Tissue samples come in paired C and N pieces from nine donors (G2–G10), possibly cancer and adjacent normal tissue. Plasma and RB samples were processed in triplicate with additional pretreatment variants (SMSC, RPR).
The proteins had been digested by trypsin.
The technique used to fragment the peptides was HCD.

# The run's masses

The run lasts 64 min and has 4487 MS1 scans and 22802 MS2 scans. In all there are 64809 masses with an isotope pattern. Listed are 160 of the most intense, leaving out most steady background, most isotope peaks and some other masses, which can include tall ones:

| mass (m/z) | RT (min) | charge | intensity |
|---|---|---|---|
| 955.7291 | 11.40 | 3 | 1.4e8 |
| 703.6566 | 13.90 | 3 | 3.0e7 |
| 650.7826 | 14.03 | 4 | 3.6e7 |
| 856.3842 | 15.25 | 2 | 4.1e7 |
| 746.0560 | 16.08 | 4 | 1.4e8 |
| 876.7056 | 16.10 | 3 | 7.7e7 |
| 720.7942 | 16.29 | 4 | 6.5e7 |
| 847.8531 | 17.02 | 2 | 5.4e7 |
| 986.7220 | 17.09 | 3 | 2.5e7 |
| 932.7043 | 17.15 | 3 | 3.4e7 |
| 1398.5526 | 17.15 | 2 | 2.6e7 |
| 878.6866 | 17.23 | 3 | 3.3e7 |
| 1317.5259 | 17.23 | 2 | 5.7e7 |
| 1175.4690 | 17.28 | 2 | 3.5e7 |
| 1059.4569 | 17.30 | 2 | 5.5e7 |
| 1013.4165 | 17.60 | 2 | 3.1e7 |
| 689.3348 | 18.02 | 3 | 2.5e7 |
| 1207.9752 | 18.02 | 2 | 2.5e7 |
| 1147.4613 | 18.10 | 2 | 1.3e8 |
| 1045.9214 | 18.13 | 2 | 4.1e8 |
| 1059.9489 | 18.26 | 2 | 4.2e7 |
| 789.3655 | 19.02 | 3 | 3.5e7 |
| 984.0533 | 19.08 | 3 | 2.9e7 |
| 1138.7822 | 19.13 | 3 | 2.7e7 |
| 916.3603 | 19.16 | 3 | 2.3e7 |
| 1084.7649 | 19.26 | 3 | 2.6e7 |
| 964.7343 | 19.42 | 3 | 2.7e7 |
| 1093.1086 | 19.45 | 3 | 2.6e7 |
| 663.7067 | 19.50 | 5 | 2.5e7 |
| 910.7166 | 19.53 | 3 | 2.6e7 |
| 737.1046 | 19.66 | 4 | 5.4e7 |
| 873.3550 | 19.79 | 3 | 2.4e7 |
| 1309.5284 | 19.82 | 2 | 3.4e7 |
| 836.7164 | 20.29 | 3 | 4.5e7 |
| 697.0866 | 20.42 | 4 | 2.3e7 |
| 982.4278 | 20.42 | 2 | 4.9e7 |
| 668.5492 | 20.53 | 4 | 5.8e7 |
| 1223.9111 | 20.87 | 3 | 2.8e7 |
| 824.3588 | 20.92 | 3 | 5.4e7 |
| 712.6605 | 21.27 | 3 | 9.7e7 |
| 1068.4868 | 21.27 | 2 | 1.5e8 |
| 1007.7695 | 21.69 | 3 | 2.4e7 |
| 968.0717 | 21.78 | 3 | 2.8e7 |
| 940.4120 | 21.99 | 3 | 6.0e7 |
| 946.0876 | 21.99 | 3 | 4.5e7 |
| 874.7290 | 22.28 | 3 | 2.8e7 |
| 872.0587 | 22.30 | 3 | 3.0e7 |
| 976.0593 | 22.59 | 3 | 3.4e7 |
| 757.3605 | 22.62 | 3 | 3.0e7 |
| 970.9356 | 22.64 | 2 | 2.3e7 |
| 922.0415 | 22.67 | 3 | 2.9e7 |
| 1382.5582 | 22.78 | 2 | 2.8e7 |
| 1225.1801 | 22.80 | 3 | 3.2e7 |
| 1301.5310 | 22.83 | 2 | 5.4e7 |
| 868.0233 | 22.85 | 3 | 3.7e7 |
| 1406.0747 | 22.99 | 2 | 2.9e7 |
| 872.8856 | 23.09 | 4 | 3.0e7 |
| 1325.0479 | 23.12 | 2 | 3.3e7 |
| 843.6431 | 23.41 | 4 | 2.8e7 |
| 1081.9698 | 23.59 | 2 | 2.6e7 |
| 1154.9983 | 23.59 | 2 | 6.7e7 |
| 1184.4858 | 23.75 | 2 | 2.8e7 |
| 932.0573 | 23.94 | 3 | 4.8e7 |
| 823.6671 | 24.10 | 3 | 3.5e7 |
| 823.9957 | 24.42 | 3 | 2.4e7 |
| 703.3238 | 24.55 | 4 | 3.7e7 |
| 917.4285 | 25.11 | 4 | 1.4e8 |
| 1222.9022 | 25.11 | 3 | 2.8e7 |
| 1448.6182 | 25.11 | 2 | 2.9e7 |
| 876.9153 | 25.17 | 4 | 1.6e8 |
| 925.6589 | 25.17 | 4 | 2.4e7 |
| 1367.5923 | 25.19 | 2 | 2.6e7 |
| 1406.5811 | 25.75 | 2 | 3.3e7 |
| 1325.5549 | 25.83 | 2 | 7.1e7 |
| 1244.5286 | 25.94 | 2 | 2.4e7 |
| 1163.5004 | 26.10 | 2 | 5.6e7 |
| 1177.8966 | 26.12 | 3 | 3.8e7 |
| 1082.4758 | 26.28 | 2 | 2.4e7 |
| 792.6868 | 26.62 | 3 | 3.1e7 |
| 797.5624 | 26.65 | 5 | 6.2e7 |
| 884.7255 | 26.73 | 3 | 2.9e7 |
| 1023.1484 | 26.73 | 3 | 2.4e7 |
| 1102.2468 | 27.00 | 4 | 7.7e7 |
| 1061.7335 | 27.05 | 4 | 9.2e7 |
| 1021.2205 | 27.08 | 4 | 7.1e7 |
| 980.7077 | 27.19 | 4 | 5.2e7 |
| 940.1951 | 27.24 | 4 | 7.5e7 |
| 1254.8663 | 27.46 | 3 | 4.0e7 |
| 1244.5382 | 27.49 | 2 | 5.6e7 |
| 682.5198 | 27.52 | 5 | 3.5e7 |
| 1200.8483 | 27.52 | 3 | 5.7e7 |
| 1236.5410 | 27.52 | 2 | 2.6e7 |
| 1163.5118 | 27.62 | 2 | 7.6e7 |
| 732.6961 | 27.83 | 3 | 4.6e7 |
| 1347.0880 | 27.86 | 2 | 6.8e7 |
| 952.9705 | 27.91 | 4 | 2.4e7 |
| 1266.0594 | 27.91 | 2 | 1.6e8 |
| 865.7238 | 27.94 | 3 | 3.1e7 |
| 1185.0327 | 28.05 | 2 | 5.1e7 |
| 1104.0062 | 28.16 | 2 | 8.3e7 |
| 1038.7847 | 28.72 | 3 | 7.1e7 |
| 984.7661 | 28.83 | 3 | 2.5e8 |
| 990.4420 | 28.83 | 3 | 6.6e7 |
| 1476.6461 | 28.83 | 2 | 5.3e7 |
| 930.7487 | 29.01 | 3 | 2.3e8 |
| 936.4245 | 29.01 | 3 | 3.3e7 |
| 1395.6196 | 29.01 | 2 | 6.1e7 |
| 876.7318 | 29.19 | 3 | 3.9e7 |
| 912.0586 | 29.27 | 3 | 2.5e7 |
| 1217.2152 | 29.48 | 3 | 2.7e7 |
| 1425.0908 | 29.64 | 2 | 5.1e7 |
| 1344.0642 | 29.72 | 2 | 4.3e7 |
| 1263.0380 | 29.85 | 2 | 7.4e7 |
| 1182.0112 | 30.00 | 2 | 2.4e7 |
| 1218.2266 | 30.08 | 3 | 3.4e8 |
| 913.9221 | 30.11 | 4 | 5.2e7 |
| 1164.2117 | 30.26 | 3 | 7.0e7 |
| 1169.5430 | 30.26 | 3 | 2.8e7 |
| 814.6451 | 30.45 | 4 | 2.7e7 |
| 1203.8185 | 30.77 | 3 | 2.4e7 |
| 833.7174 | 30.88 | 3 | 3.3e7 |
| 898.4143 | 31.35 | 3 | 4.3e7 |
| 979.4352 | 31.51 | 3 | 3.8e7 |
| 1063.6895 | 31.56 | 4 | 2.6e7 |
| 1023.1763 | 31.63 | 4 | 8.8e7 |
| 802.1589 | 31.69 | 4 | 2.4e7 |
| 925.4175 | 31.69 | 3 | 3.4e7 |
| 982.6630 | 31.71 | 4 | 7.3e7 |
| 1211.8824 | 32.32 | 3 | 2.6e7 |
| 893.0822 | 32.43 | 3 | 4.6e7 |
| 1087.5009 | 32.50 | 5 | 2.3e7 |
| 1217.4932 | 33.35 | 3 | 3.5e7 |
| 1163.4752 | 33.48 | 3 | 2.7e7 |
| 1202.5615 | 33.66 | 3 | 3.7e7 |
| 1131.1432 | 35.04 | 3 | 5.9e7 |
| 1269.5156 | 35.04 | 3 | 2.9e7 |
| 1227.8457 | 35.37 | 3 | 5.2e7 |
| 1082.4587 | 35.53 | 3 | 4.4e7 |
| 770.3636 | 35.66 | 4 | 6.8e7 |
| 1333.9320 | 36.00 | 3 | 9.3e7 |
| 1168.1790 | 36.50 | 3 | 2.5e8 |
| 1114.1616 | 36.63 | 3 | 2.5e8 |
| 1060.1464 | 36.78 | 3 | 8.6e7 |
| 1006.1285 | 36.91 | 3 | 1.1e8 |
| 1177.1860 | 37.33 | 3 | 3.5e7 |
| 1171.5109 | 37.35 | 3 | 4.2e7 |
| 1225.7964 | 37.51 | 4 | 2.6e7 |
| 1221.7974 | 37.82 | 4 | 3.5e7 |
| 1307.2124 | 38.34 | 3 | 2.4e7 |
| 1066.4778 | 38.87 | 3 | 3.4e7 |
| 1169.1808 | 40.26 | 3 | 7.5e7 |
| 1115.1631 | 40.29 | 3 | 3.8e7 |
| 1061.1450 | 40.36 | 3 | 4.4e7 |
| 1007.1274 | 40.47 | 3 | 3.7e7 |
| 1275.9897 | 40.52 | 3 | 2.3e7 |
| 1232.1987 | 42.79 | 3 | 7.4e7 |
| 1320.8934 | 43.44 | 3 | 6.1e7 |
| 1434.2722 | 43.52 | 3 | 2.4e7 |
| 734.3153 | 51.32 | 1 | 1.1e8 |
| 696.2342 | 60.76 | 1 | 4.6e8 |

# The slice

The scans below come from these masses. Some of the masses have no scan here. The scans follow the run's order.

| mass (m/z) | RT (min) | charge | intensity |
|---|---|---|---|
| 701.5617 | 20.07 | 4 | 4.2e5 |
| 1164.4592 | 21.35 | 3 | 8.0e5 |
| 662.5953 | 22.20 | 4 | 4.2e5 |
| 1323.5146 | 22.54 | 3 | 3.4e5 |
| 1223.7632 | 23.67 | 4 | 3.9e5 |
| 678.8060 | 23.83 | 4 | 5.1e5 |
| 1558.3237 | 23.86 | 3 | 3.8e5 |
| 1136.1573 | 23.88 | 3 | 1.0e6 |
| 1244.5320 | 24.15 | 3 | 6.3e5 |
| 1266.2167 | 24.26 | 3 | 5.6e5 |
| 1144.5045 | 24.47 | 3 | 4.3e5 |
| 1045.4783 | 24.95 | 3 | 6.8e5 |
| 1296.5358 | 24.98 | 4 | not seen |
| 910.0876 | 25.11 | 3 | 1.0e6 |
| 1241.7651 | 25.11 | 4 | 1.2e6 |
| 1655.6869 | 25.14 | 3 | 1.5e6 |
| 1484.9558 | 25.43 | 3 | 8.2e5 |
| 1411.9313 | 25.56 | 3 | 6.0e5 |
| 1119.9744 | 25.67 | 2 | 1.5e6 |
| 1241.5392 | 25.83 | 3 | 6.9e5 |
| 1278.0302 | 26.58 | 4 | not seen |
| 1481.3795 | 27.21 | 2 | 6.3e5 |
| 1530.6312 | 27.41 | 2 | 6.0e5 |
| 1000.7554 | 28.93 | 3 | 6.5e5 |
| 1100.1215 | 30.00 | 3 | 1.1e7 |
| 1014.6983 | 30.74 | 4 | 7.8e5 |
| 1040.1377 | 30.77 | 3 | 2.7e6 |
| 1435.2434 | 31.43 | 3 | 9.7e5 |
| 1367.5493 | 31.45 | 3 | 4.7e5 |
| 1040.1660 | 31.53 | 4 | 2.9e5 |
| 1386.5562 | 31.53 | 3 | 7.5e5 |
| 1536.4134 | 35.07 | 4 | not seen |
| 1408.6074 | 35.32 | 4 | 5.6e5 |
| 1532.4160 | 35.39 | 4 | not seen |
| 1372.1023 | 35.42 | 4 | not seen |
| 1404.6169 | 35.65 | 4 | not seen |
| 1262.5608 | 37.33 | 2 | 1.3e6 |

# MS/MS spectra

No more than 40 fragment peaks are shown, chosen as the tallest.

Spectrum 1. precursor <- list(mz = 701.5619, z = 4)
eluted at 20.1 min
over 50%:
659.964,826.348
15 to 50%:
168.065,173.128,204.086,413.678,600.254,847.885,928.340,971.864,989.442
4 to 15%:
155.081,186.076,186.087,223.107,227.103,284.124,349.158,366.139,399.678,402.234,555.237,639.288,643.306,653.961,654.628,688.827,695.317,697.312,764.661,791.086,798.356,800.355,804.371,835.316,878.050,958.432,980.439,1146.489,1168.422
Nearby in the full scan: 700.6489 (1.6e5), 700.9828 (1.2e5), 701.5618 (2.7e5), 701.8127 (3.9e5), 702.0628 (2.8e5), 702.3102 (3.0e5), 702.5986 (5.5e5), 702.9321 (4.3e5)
Sequence: RPAC[+57.0215]DPEPGESGSSSDEGC[+57.0215]TVVRPEK [probable]
Identified fragments: internal PG (155.081), internal PE (227.103), internal EPG (284.124), b6(2+) (349.158), b7(2+) (413.678), b10(2+) (555.237), b5 (600.254), y19(3+) (659.964), y12(2+) (688.827), b6 (697.312), a7 (798.356), y15(2+) (804.371), b7 (826.348), y16(2+) (847.885), y19(2+) (989.442)

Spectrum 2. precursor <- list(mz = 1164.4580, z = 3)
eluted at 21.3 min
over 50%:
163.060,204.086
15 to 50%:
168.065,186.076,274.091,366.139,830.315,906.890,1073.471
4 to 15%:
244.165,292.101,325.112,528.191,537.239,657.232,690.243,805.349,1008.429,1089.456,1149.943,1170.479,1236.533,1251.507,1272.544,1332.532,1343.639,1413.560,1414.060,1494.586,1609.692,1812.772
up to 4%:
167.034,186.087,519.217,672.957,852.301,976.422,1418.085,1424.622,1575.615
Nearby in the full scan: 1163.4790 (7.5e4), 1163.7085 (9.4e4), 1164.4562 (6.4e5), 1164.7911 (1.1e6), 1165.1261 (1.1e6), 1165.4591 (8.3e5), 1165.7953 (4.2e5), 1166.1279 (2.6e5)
Sequence: NATSYPPMC[+57.0215]TQDPK with an N-glycan of about 1882 Da, composition not settled [probable]
Identified fragments: ox HexNAc-2H2O (168.065), ox HexNAc-H2O (186.076), b2 (186.087), ox HexNAc (204.086), y2 (244.165), ox NeuAc-H2O (274.091), ox NeuAc (292.101), ox HexHexNAc (366.139), b5-18 (519.217), ox Hex2HexNAc (528.191), ox HexHexNAcNeuAc (657.232), Y0(2+) (805.349), Y1(2+) (906.890), y8 (976.422), Y2(2+) (1008.429), y9 (1073.471), Y3(2+) (1089.456), Y4(2+) (1170.479), y10 (1236.533), b11 (1251.507), y12 (1424.622), Y0 (1609.692), Y1 (1812.772)

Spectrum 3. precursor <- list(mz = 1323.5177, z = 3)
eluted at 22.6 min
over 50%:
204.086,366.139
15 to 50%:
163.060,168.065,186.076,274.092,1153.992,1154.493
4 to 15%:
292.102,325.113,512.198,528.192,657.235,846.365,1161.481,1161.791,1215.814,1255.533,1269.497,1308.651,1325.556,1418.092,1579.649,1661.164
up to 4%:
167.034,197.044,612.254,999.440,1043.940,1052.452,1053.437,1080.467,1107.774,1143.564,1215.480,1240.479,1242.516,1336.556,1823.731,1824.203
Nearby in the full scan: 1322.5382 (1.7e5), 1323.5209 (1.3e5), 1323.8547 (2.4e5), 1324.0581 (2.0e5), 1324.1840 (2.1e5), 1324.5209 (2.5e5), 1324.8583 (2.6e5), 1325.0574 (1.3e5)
Sequence: unassigned

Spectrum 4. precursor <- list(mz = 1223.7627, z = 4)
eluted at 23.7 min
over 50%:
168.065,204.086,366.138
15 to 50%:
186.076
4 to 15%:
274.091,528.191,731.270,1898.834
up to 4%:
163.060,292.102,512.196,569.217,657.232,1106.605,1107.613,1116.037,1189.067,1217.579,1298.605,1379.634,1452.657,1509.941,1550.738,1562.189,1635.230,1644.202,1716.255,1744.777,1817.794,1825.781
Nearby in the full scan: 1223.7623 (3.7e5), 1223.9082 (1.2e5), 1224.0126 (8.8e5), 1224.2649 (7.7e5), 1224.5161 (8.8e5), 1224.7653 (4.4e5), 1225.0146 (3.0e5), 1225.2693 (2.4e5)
Sequence: no peptide assigned

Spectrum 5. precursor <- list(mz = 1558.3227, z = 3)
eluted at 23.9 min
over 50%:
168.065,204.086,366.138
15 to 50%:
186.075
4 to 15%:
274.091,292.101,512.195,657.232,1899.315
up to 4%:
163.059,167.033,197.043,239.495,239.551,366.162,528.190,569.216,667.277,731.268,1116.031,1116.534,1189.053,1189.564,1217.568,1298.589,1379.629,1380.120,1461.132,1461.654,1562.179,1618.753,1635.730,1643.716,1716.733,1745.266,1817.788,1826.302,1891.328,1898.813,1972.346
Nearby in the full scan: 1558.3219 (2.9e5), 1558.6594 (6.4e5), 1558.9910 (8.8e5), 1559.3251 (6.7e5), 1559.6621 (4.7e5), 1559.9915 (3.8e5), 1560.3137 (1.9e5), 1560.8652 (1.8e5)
Sequence: unknown

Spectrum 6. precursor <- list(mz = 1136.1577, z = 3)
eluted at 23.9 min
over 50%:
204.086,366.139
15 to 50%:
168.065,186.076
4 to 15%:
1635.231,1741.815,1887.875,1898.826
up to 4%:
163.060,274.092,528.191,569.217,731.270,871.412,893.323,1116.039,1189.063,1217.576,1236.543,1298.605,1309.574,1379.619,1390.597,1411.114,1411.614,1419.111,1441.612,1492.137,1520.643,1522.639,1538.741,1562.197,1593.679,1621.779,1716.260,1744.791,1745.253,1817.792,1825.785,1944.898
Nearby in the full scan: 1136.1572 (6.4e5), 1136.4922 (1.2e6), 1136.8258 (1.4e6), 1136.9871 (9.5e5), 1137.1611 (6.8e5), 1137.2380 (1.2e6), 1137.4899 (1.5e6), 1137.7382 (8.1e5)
Sequence: no reliable match

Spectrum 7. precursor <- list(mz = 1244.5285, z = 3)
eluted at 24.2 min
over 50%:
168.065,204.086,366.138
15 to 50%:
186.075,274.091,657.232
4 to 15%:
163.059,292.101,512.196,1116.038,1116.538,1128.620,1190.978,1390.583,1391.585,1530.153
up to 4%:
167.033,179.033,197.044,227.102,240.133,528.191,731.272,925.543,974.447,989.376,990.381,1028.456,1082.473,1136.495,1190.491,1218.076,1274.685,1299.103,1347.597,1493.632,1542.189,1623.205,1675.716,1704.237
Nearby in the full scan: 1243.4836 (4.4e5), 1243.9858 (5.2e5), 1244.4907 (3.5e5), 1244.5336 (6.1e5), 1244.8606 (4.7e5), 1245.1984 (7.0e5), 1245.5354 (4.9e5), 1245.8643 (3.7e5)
Sequence: unassigned

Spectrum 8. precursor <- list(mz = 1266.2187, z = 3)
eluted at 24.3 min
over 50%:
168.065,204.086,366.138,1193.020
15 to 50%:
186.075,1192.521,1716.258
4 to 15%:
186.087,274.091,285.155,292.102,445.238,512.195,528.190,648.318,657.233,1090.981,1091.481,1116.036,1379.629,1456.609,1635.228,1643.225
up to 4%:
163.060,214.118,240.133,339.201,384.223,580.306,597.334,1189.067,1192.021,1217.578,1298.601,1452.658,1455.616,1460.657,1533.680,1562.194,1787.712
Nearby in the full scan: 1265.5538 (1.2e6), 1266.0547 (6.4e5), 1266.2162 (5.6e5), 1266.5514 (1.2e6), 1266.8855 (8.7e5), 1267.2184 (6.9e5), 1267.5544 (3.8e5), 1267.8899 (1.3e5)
Sequence: unassigned

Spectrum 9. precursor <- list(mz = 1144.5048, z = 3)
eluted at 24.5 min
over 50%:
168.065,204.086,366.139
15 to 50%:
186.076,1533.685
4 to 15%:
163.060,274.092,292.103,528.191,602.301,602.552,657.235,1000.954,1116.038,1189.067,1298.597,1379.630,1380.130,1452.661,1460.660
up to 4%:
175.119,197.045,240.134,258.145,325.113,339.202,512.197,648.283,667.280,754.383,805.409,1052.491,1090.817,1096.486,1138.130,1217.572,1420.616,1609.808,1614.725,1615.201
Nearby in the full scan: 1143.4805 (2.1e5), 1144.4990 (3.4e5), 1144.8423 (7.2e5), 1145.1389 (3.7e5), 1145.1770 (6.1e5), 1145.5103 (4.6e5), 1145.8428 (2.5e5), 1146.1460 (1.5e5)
Sequence: no reliable match

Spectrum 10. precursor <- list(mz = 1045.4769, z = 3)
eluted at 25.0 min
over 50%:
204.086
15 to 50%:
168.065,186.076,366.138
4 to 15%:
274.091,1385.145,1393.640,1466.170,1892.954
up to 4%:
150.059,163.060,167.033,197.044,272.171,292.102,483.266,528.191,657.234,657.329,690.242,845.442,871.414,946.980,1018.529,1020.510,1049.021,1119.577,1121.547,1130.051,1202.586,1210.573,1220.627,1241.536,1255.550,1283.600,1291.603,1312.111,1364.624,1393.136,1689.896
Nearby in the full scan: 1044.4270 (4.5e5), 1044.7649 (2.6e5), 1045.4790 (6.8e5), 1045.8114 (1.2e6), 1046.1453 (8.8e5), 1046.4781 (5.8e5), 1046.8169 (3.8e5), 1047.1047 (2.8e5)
Sequence: LENITTGTYTIHAQK plus an N-glycan near 1445 Da; its composition is open [probable]
Identified fragments: ox HexNAc-2H2O (168.065), ox HexNAc-H2O (186.076), ox HexNAc (204.086), ox HexHexNAc (366.138), y4 (483.266), ox Hex2HexNAc (528.191), Y0(2+) (845.442), Y1(2+) (946.980), y9 (1018.529), y10 (1119.577), Y2+Fuc(2+) (1121.547), Y4(2+) (1210.573), y11 (1220.627), Y5(2+) (1291.603), Y0 (1689.896), Y1 (1892.954)

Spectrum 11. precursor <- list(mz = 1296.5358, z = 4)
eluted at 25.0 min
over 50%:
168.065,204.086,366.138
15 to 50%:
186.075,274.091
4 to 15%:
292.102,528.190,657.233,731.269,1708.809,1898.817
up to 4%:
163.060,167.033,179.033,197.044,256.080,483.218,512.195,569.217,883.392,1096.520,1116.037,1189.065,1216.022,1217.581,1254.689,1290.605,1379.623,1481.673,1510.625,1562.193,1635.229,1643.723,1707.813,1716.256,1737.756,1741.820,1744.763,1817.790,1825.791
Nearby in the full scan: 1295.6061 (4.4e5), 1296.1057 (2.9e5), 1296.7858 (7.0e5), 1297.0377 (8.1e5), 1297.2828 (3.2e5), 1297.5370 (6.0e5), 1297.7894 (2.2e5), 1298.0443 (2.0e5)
Sequence: unidentified

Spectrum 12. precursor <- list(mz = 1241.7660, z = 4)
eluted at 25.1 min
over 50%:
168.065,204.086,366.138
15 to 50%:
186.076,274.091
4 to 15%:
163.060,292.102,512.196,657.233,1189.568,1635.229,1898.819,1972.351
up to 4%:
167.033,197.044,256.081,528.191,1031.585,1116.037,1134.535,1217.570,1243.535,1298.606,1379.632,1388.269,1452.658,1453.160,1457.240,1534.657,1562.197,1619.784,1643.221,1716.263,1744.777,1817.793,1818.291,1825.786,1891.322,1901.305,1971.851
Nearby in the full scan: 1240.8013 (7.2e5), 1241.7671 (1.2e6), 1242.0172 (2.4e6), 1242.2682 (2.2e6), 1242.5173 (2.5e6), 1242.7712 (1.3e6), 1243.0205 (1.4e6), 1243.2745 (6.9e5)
Sequence: unknown

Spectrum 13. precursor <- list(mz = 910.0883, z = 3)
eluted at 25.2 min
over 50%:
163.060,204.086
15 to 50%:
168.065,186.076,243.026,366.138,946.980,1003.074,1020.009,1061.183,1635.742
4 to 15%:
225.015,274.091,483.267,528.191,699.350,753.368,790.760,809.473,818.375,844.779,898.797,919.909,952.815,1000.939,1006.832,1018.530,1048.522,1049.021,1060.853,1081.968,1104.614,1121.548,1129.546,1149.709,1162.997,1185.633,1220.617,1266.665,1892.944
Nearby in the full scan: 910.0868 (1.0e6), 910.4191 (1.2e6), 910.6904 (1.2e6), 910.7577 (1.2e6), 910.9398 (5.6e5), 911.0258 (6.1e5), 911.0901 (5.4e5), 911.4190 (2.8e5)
Sequence: LENITTGTYTIHAQK carrying about 1038 Da of N-glycan of unsettled composition [probable]
Identified fragments: ox HexNAc-2H2O (168.065), ox HexNAc-H2O (186.076), ox HexNAc (204.086), ox HexHexNAc (366.138), y4 (483.267), ox Hex2HexNAc (528.191), b13-18(2+) (699.350), Y3(3+) (753.368), Y1(2+) (946.980), y9 (1018.530), Y1+Fuc(2+) (1020.009), Y2(2+) (1048.522), Y2(2+) 13C (1049.021), Y2+Fuc(2+) (1121.548), Y3(2+) (1129.546), y11 (1220.617), Y1 (1892.944)

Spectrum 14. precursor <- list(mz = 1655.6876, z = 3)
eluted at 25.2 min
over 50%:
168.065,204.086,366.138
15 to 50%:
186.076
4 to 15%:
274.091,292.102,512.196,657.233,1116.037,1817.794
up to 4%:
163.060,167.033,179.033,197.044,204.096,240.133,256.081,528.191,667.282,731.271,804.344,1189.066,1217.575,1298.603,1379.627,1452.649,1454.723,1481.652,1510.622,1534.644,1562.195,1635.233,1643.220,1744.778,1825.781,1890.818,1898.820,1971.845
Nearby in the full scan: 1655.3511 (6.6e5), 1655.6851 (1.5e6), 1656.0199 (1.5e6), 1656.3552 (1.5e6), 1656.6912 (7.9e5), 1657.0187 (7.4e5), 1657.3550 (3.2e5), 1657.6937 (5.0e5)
Sequence: unidentified

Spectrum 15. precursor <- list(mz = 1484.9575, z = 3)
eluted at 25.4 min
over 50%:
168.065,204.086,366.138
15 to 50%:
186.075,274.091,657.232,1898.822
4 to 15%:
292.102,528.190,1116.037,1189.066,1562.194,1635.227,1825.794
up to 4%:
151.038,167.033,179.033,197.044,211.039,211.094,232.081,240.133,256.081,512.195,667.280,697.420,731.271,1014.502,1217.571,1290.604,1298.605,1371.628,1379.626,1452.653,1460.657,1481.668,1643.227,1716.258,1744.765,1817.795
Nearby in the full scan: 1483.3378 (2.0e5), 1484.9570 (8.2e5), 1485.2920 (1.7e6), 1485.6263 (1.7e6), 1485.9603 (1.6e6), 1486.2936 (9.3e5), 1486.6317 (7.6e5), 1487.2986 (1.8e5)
Sequence: no reliable match

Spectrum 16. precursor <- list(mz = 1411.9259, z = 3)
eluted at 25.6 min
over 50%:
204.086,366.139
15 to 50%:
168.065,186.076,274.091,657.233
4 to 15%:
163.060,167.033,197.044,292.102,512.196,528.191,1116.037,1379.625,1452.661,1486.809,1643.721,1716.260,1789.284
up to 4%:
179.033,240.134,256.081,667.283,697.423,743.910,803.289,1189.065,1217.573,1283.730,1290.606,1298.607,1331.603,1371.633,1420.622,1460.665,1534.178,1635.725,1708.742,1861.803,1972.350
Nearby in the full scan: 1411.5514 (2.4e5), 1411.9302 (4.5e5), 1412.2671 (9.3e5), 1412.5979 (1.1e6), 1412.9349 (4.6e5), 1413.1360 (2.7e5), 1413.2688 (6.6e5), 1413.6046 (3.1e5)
Sequence: not identified

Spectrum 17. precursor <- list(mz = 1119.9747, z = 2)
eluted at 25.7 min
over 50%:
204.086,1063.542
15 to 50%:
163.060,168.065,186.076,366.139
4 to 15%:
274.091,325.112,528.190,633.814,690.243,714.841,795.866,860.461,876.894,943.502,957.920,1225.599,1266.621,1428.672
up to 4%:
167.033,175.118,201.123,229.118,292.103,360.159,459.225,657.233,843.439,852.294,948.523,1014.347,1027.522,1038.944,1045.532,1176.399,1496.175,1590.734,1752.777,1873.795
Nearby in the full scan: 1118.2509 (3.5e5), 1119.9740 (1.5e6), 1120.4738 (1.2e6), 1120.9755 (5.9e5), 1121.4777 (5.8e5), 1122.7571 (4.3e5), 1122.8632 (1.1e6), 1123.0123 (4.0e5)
Sequence: DLMVINR carrying about 1378 Da of N-glycan of unsettled composition [probable]
Identified fragments: ox HexNAc-2H2O (168.065), y1 (175.118), ox HexNAc-H2O (186.076), a2 (201.123), ox HexNAc (204.086), b2 (229.118), b3 (360.159), ox HexHexNAc (366.139), b4 (459.225), ox Hex2HexNAc (528.190), Y2(2+) (633.814), Y3(2+) (714.841), Y4(2+) (795.866), Y0 (860.461), Y5(2+) (876.894), Y1 (1063.542), Y2 (1266.621), Y3 (1428.672), Y4 (1590.734), Y5 (1752.777)

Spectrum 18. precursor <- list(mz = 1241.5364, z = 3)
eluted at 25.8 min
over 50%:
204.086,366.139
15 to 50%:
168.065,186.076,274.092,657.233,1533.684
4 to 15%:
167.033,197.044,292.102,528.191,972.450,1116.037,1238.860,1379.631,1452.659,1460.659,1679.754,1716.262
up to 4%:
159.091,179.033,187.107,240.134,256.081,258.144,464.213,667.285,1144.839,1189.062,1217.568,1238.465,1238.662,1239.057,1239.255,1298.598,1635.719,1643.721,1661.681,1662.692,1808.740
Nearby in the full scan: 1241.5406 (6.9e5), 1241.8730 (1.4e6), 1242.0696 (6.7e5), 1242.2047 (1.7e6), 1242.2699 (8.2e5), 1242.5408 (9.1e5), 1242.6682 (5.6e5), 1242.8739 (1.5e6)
Sequence: unknown

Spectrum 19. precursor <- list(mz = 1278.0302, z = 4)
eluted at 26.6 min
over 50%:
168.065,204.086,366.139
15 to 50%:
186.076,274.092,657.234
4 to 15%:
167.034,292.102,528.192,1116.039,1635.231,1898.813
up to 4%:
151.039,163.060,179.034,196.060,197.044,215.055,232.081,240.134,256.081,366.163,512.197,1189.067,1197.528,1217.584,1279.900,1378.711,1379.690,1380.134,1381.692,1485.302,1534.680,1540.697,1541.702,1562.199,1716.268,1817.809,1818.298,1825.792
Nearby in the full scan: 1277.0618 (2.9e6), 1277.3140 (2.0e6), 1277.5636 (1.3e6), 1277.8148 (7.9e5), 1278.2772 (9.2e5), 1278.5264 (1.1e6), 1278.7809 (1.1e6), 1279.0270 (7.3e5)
Sequence: no peptide assigned

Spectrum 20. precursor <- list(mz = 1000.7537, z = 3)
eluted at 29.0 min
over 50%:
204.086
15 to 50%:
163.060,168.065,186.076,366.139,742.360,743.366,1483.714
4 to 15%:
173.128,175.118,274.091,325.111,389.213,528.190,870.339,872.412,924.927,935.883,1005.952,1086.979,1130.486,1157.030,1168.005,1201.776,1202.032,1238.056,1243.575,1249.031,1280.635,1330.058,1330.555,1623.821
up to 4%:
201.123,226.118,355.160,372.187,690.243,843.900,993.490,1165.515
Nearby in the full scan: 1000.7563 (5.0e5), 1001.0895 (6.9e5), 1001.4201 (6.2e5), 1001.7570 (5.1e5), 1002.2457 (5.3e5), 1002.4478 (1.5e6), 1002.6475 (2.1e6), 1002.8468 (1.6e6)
Sequence: SISC[+57.0215]EEATC[+57.0215]SDTSESILEEEPQENQK [possible]
Identified fragments: a2 (173.128), b2 (201.123), y6(2+) (372.187), y3 (389.213), y6 (743.366), y7 (872.412), y9 (1130.486), y10 (1243.575)

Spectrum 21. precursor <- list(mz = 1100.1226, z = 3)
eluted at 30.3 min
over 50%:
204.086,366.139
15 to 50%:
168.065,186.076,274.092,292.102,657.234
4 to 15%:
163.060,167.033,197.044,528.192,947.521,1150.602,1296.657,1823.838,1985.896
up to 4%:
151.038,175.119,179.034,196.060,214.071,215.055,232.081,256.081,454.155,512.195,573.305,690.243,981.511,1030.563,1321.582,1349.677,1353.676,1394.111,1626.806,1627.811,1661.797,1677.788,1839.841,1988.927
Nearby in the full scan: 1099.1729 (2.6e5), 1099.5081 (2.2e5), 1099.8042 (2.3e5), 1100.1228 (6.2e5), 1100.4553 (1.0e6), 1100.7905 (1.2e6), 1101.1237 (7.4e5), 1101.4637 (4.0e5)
Sequence: none found

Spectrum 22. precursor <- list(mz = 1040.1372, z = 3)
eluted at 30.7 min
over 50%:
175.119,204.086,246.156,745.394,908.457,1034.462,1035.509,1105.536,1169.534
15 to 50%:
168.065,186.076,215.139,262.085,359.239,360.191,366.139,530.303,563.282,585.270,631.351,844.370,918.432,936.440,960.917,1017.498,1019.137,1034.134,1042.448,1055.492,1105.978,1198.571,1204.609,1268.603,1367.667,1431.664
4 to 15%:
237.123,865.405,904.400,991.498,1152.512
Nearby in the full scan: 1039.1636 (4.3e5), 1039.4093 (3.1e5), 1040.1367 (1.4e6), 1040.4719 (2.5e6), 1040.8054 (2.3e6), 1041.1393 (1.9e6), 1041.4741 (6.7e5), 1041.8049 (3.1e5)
Sequence: ITYGQGSGTAVYNNNM[+15.9949]YVNM[+15.9949]YNTGNIAR [confident]
Identified fragments: y1 (175.119), b2 (215.139), y2 (246.156), internal NM[+15.9949] (262.085), y3 (359.239), b3-18 (360.191), y5 (530.303), b5 (563.282), y10(2+) (585.270), y6 (631.351), y7 (745.394), b9 (865.405), y8 (908.457), b10-18 (918.432), b10 (936.440), y16(2+) (960.917), y9-64 (991.498), b11-18 (1017.498), precursor-18(3+) (1034.134), precursor-17(3+) (1034.462), b11 (1035.509), y17(2+) (1042.448), y9 (1055.492), y10-64 (1105.536), y10-17 (1152.512), y10 (1169.534), b12 (1198.571), y11-64 (1204.609), y11 (1268.603), y12-64 (1367.667), y12 (1431.664)

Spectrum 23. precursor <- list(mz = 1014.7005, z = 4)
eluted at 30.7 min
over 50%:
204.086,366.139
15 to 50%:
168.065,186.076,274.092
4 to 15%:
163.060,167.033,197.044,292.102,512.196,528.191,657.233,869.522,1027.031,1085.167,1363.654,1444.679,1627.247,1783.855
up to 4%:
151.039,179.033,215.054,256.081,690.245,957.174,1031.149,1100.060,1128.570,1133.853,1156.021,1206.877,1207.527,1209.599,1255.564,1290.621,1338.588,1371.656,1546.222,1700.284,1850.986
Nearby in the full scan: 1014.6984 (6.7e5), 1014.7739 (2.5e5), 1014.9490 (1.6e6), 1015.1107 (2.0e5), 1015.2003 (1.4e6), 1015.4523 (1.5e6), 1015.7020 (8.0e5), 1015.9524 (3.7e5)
Sequence: no confident match

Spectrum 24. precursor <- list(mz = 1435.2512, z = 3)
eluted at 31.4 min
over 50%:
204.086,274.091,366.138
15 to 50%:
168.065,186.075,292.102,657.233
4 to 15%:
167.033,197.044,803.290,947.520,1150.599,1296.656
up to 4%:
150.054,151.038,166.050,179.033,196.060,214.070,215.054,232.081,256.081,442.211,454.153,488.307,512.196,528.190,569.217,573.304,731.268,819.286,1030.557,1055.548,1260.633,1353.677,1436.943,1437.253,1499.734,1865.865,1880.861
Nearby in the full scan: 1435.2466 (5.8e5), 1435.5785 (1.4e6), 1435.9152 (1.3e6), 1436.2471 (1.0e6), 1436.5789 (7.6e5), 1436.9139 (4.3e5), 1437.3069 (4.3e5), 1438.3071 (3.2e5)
Sequence: NMTLLVEK plus an N-glycan near 3356 Da; its composition is open [probable]
Identified fragments: ox HexNAc-2H2O (168.065), ox HexNAc-H2O (186.075), ox HexNAc (204.086), ox NeuAc-H2O (274.091), ox NeuAc (292.102), ox HexHexNAc (366.138), b4-18 (442.211), y4 (488.307), ox HexHexNAcFuc (512.196), ox Hex2HexNAc (528.190), b5 (573.304), ox HexHexNAcNeuAc (657.233), Y0 (947.520), Y1 (1150.599), Y1+Fuc (1296.656), Y2 (1353.677), Y2+Fuc (1499.734)

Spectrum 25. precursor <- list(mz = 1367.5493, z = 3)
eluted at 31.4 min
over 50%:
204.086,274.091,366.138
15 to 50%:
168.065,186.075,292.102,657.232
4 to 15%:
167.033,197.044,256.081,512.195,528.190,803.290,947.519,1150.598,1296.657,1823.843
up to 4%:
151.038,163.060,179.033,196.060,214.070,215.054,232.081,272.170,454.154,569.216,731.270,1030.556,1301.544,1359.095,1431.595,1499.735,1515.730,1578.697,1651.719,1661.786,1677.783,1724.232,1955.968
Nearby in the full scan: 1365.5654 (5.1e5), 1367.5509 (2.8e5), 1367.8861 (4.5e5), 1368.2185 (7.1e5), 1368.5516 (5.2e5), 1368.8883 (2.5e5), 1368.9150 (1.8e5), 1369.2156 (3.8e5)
Sequence: not identified

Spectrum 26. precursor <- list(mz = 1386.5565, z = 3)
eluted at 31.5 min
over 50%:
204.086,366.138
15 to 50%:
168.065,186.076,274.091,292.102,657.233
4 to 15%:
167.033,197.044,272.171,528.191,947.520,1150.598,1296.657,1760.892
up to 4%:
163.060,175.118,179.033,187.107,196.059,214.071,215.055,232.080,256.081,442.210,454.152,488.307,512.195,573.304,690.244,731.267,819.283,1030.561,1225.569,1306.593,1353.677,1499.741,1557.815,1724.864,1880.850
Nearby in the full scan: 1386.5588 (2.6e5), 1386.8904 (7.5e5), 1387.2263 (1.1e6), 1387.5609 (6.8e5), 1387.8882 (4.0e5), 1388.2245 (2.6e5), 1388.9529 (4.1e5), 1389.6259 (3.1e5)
Sequence: N[+3210.1373]MTLLVEK [probable]
Identified fragments: ox HexNAc-2H2O (168.065), ox HexNAc-H2O (186.076), ox HexNAc (204.086), ox NeuAc-H2O (274.091), ox NeuAc (292.102), ox HexHexNAc (366.138), b4-18 (442.210), y4 (488.307), ox HexHexNAcFuc (512.195), ox Hex2HexNAc (528.191), b5 (573.304), ox HexHexNAcNeuAc (657.233), Y0 (947.520), Y1 (1150.598), Y1+Fuc (1296.657), Y2 (1353.677), Y2+Fuc (1499.741)

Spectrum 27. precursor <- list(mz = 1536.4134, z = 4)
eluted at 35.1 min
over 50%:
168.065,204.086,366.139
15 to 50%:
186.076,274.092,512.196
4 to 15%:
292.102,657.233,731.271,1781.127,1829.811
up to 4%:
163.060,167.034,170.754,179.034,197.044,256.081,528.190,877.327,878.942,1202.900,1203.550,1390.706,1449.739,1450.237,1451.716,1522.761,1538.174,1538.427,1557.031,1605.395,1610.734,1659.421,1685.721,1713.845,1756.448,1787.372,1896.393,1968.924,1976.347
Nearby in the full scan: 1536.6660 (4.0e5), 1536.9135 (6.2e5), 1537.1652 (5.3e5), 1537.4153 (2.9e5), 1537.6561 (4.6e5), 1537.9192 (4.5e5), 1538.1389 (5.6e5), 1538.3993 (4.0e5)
Sequence: not identified

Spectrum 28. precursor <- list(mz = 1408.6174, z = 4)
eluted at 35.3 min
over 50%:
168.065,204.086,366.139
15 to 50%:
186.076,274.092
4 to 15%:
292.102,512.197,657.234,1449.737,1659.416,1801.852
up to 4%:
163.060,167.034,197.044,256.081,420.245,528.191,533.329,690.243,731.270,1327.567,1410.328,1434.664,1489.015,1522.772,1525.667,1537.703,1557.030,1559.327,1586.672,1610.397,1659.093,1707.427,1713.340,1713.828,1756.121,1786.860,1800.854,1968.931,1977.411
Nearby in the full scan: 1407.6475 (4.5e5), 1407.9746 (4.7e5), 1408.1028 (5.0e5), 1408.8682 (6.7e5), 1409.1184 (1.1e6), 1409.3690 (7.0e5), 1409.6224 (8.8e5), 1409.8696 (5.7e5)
Sequence: unidentified

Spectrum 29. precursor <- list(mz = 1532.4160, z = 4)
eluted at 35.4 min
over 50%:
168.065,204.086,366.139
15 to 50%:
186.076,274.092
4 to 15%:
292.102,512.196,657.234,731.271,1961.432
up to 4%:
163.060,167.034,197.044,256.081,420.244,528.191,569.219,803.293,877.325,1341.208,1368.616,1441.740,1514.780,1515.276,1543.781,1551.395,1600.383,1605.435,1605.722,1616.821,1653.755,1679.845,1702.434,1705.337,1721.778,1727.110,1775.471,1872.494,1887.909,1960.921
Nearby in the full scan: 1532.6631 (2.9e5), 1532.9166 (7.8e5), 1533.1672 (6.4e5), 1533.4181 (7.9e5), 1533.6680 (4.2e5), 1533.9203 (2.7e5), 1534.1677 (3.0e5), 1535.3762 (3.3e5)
Sequence: no reliable match

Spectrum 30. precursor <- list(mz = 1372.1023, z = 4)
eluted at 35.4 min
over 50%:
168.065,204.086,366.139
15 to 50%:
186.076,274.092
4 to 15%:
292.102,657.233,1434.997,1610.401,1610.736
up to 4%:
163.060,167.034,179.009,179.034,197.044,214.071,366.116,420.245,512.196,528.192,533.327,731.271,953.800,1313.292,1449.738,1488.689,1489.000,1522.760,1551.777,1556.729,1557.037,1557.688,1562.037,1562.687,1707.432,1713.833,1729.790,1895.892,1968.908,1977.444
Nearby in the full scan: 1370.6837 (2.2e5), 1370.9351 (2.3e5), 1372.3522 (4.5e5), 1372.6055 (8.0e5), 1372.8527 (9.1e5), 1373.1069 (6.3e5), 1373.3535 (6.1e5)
Sequence: no reliable match

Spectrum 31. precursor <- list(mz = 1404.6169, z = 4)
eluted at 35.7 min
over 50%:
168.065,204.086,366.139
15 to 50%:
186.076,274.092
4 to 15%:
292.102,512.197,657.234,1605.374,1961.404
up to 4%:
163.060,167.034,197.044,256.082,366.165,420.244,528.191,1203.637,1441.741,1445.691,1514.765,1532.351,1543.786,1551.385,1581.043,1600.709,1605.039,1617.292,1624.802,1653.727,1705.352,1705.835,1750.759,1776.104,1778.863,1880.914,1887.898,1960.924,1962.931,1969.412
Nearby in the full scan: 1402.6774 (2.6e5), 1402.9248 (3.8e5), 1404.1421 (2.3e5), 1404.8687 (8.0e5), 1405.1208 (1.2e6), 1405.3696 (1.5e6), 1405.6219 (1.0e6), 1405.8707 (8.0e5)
Sequence: no reliable match

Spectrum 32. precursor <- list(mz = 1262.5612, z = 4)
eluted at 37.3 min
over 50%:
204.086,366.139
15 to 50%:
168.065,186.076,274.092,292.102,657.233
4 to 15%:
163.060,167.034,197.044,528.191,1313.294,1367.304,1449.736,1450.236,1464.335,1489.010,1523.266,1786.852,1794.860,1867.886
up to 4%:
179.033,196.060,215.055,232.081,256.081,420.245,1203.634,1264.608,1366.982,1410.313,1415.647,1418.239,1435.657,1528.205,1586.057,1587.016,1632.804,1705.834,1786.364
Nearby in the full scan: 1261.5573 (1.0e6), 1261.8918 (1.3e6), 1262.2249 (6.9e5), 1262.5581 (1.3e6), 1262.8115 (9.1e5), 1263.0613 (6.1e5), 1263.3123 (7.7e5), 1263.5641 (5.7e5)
Sequence: not identified

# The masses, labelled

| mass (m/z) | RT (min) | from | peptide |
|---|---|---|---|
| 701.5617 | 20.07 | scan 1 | RPAC[+57.0215]DPEPGESGSSSDEGC[+57.0215]TVVRPEK |
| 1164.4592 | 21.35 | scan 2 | NATSYPPMC[+57.0215]TQDPK plus an N-glycan near 1882 Da; its composition is open |
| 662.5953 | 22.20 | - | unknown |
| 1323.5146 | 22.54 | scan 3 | unknown |
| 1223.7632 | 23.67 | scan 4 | unknown |
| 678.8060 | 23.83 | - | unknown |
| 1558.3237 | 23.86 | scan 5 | unknown |
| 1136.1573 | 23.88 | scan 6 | unknown |
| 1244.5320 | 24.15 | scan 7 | unknown |
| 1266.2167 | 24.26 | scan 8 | unknown |
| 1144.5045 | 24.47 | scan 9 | unknown |
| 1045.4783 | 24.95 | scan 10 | LENITTGTYTIHAQK carrying about 1445 Da of N-glycan of unsettled composition |
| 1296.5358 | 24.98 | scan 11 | unknown |
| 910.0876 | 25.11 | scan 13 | LENITTGTYTIHAQK with an N-glycan of about 1038 Da, composition not settled |
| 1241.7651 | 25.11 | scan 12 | unknown |
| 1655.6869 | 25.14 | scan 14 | unknown |
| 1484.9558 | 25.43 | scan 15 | unknown |
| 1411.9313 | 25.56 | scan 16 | unknown |
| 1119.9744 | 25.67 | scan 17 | DLMVINR with an N-glycan of about 1378 Da, composition not settled |
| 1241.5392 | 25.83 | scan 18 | unknown |
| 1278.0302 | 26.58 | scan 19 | unknown |
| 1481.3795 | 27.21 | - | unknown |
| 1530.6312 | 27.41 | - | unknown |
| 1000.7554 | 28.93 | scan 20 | SISC[+57.0215]EEATC[+57.0215]SDTSESILEEEPQENQK (uncertain) |
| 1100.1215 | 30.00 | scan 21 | unknown |
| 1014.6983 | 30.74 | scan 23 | unknown |
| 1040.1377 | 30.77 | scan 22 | ITYGQGSGTAVYNNNM[+15.9949]YVNM[+15.9949]YNTGNIAR |
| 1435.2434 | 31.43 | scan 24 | NMTLLVEK with an N-glycan of about 3356 Da, composition not settled |
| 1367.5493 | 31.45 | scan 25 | unknown |
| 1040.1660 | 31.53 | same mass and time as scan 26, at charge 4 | N[+3210.1373]MTLLVEK |
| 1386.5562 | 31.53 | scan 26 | N[+3210.1373]MTLLVEK |
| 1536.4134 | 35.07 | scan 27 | unknown |
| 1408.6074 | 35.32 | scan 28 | unknown |
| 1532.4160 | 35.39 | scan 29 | unknown |
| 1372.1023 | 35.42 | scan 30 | unknown |
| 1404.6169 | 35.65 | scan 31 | unknown |
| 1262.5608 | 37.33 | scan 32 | unknown |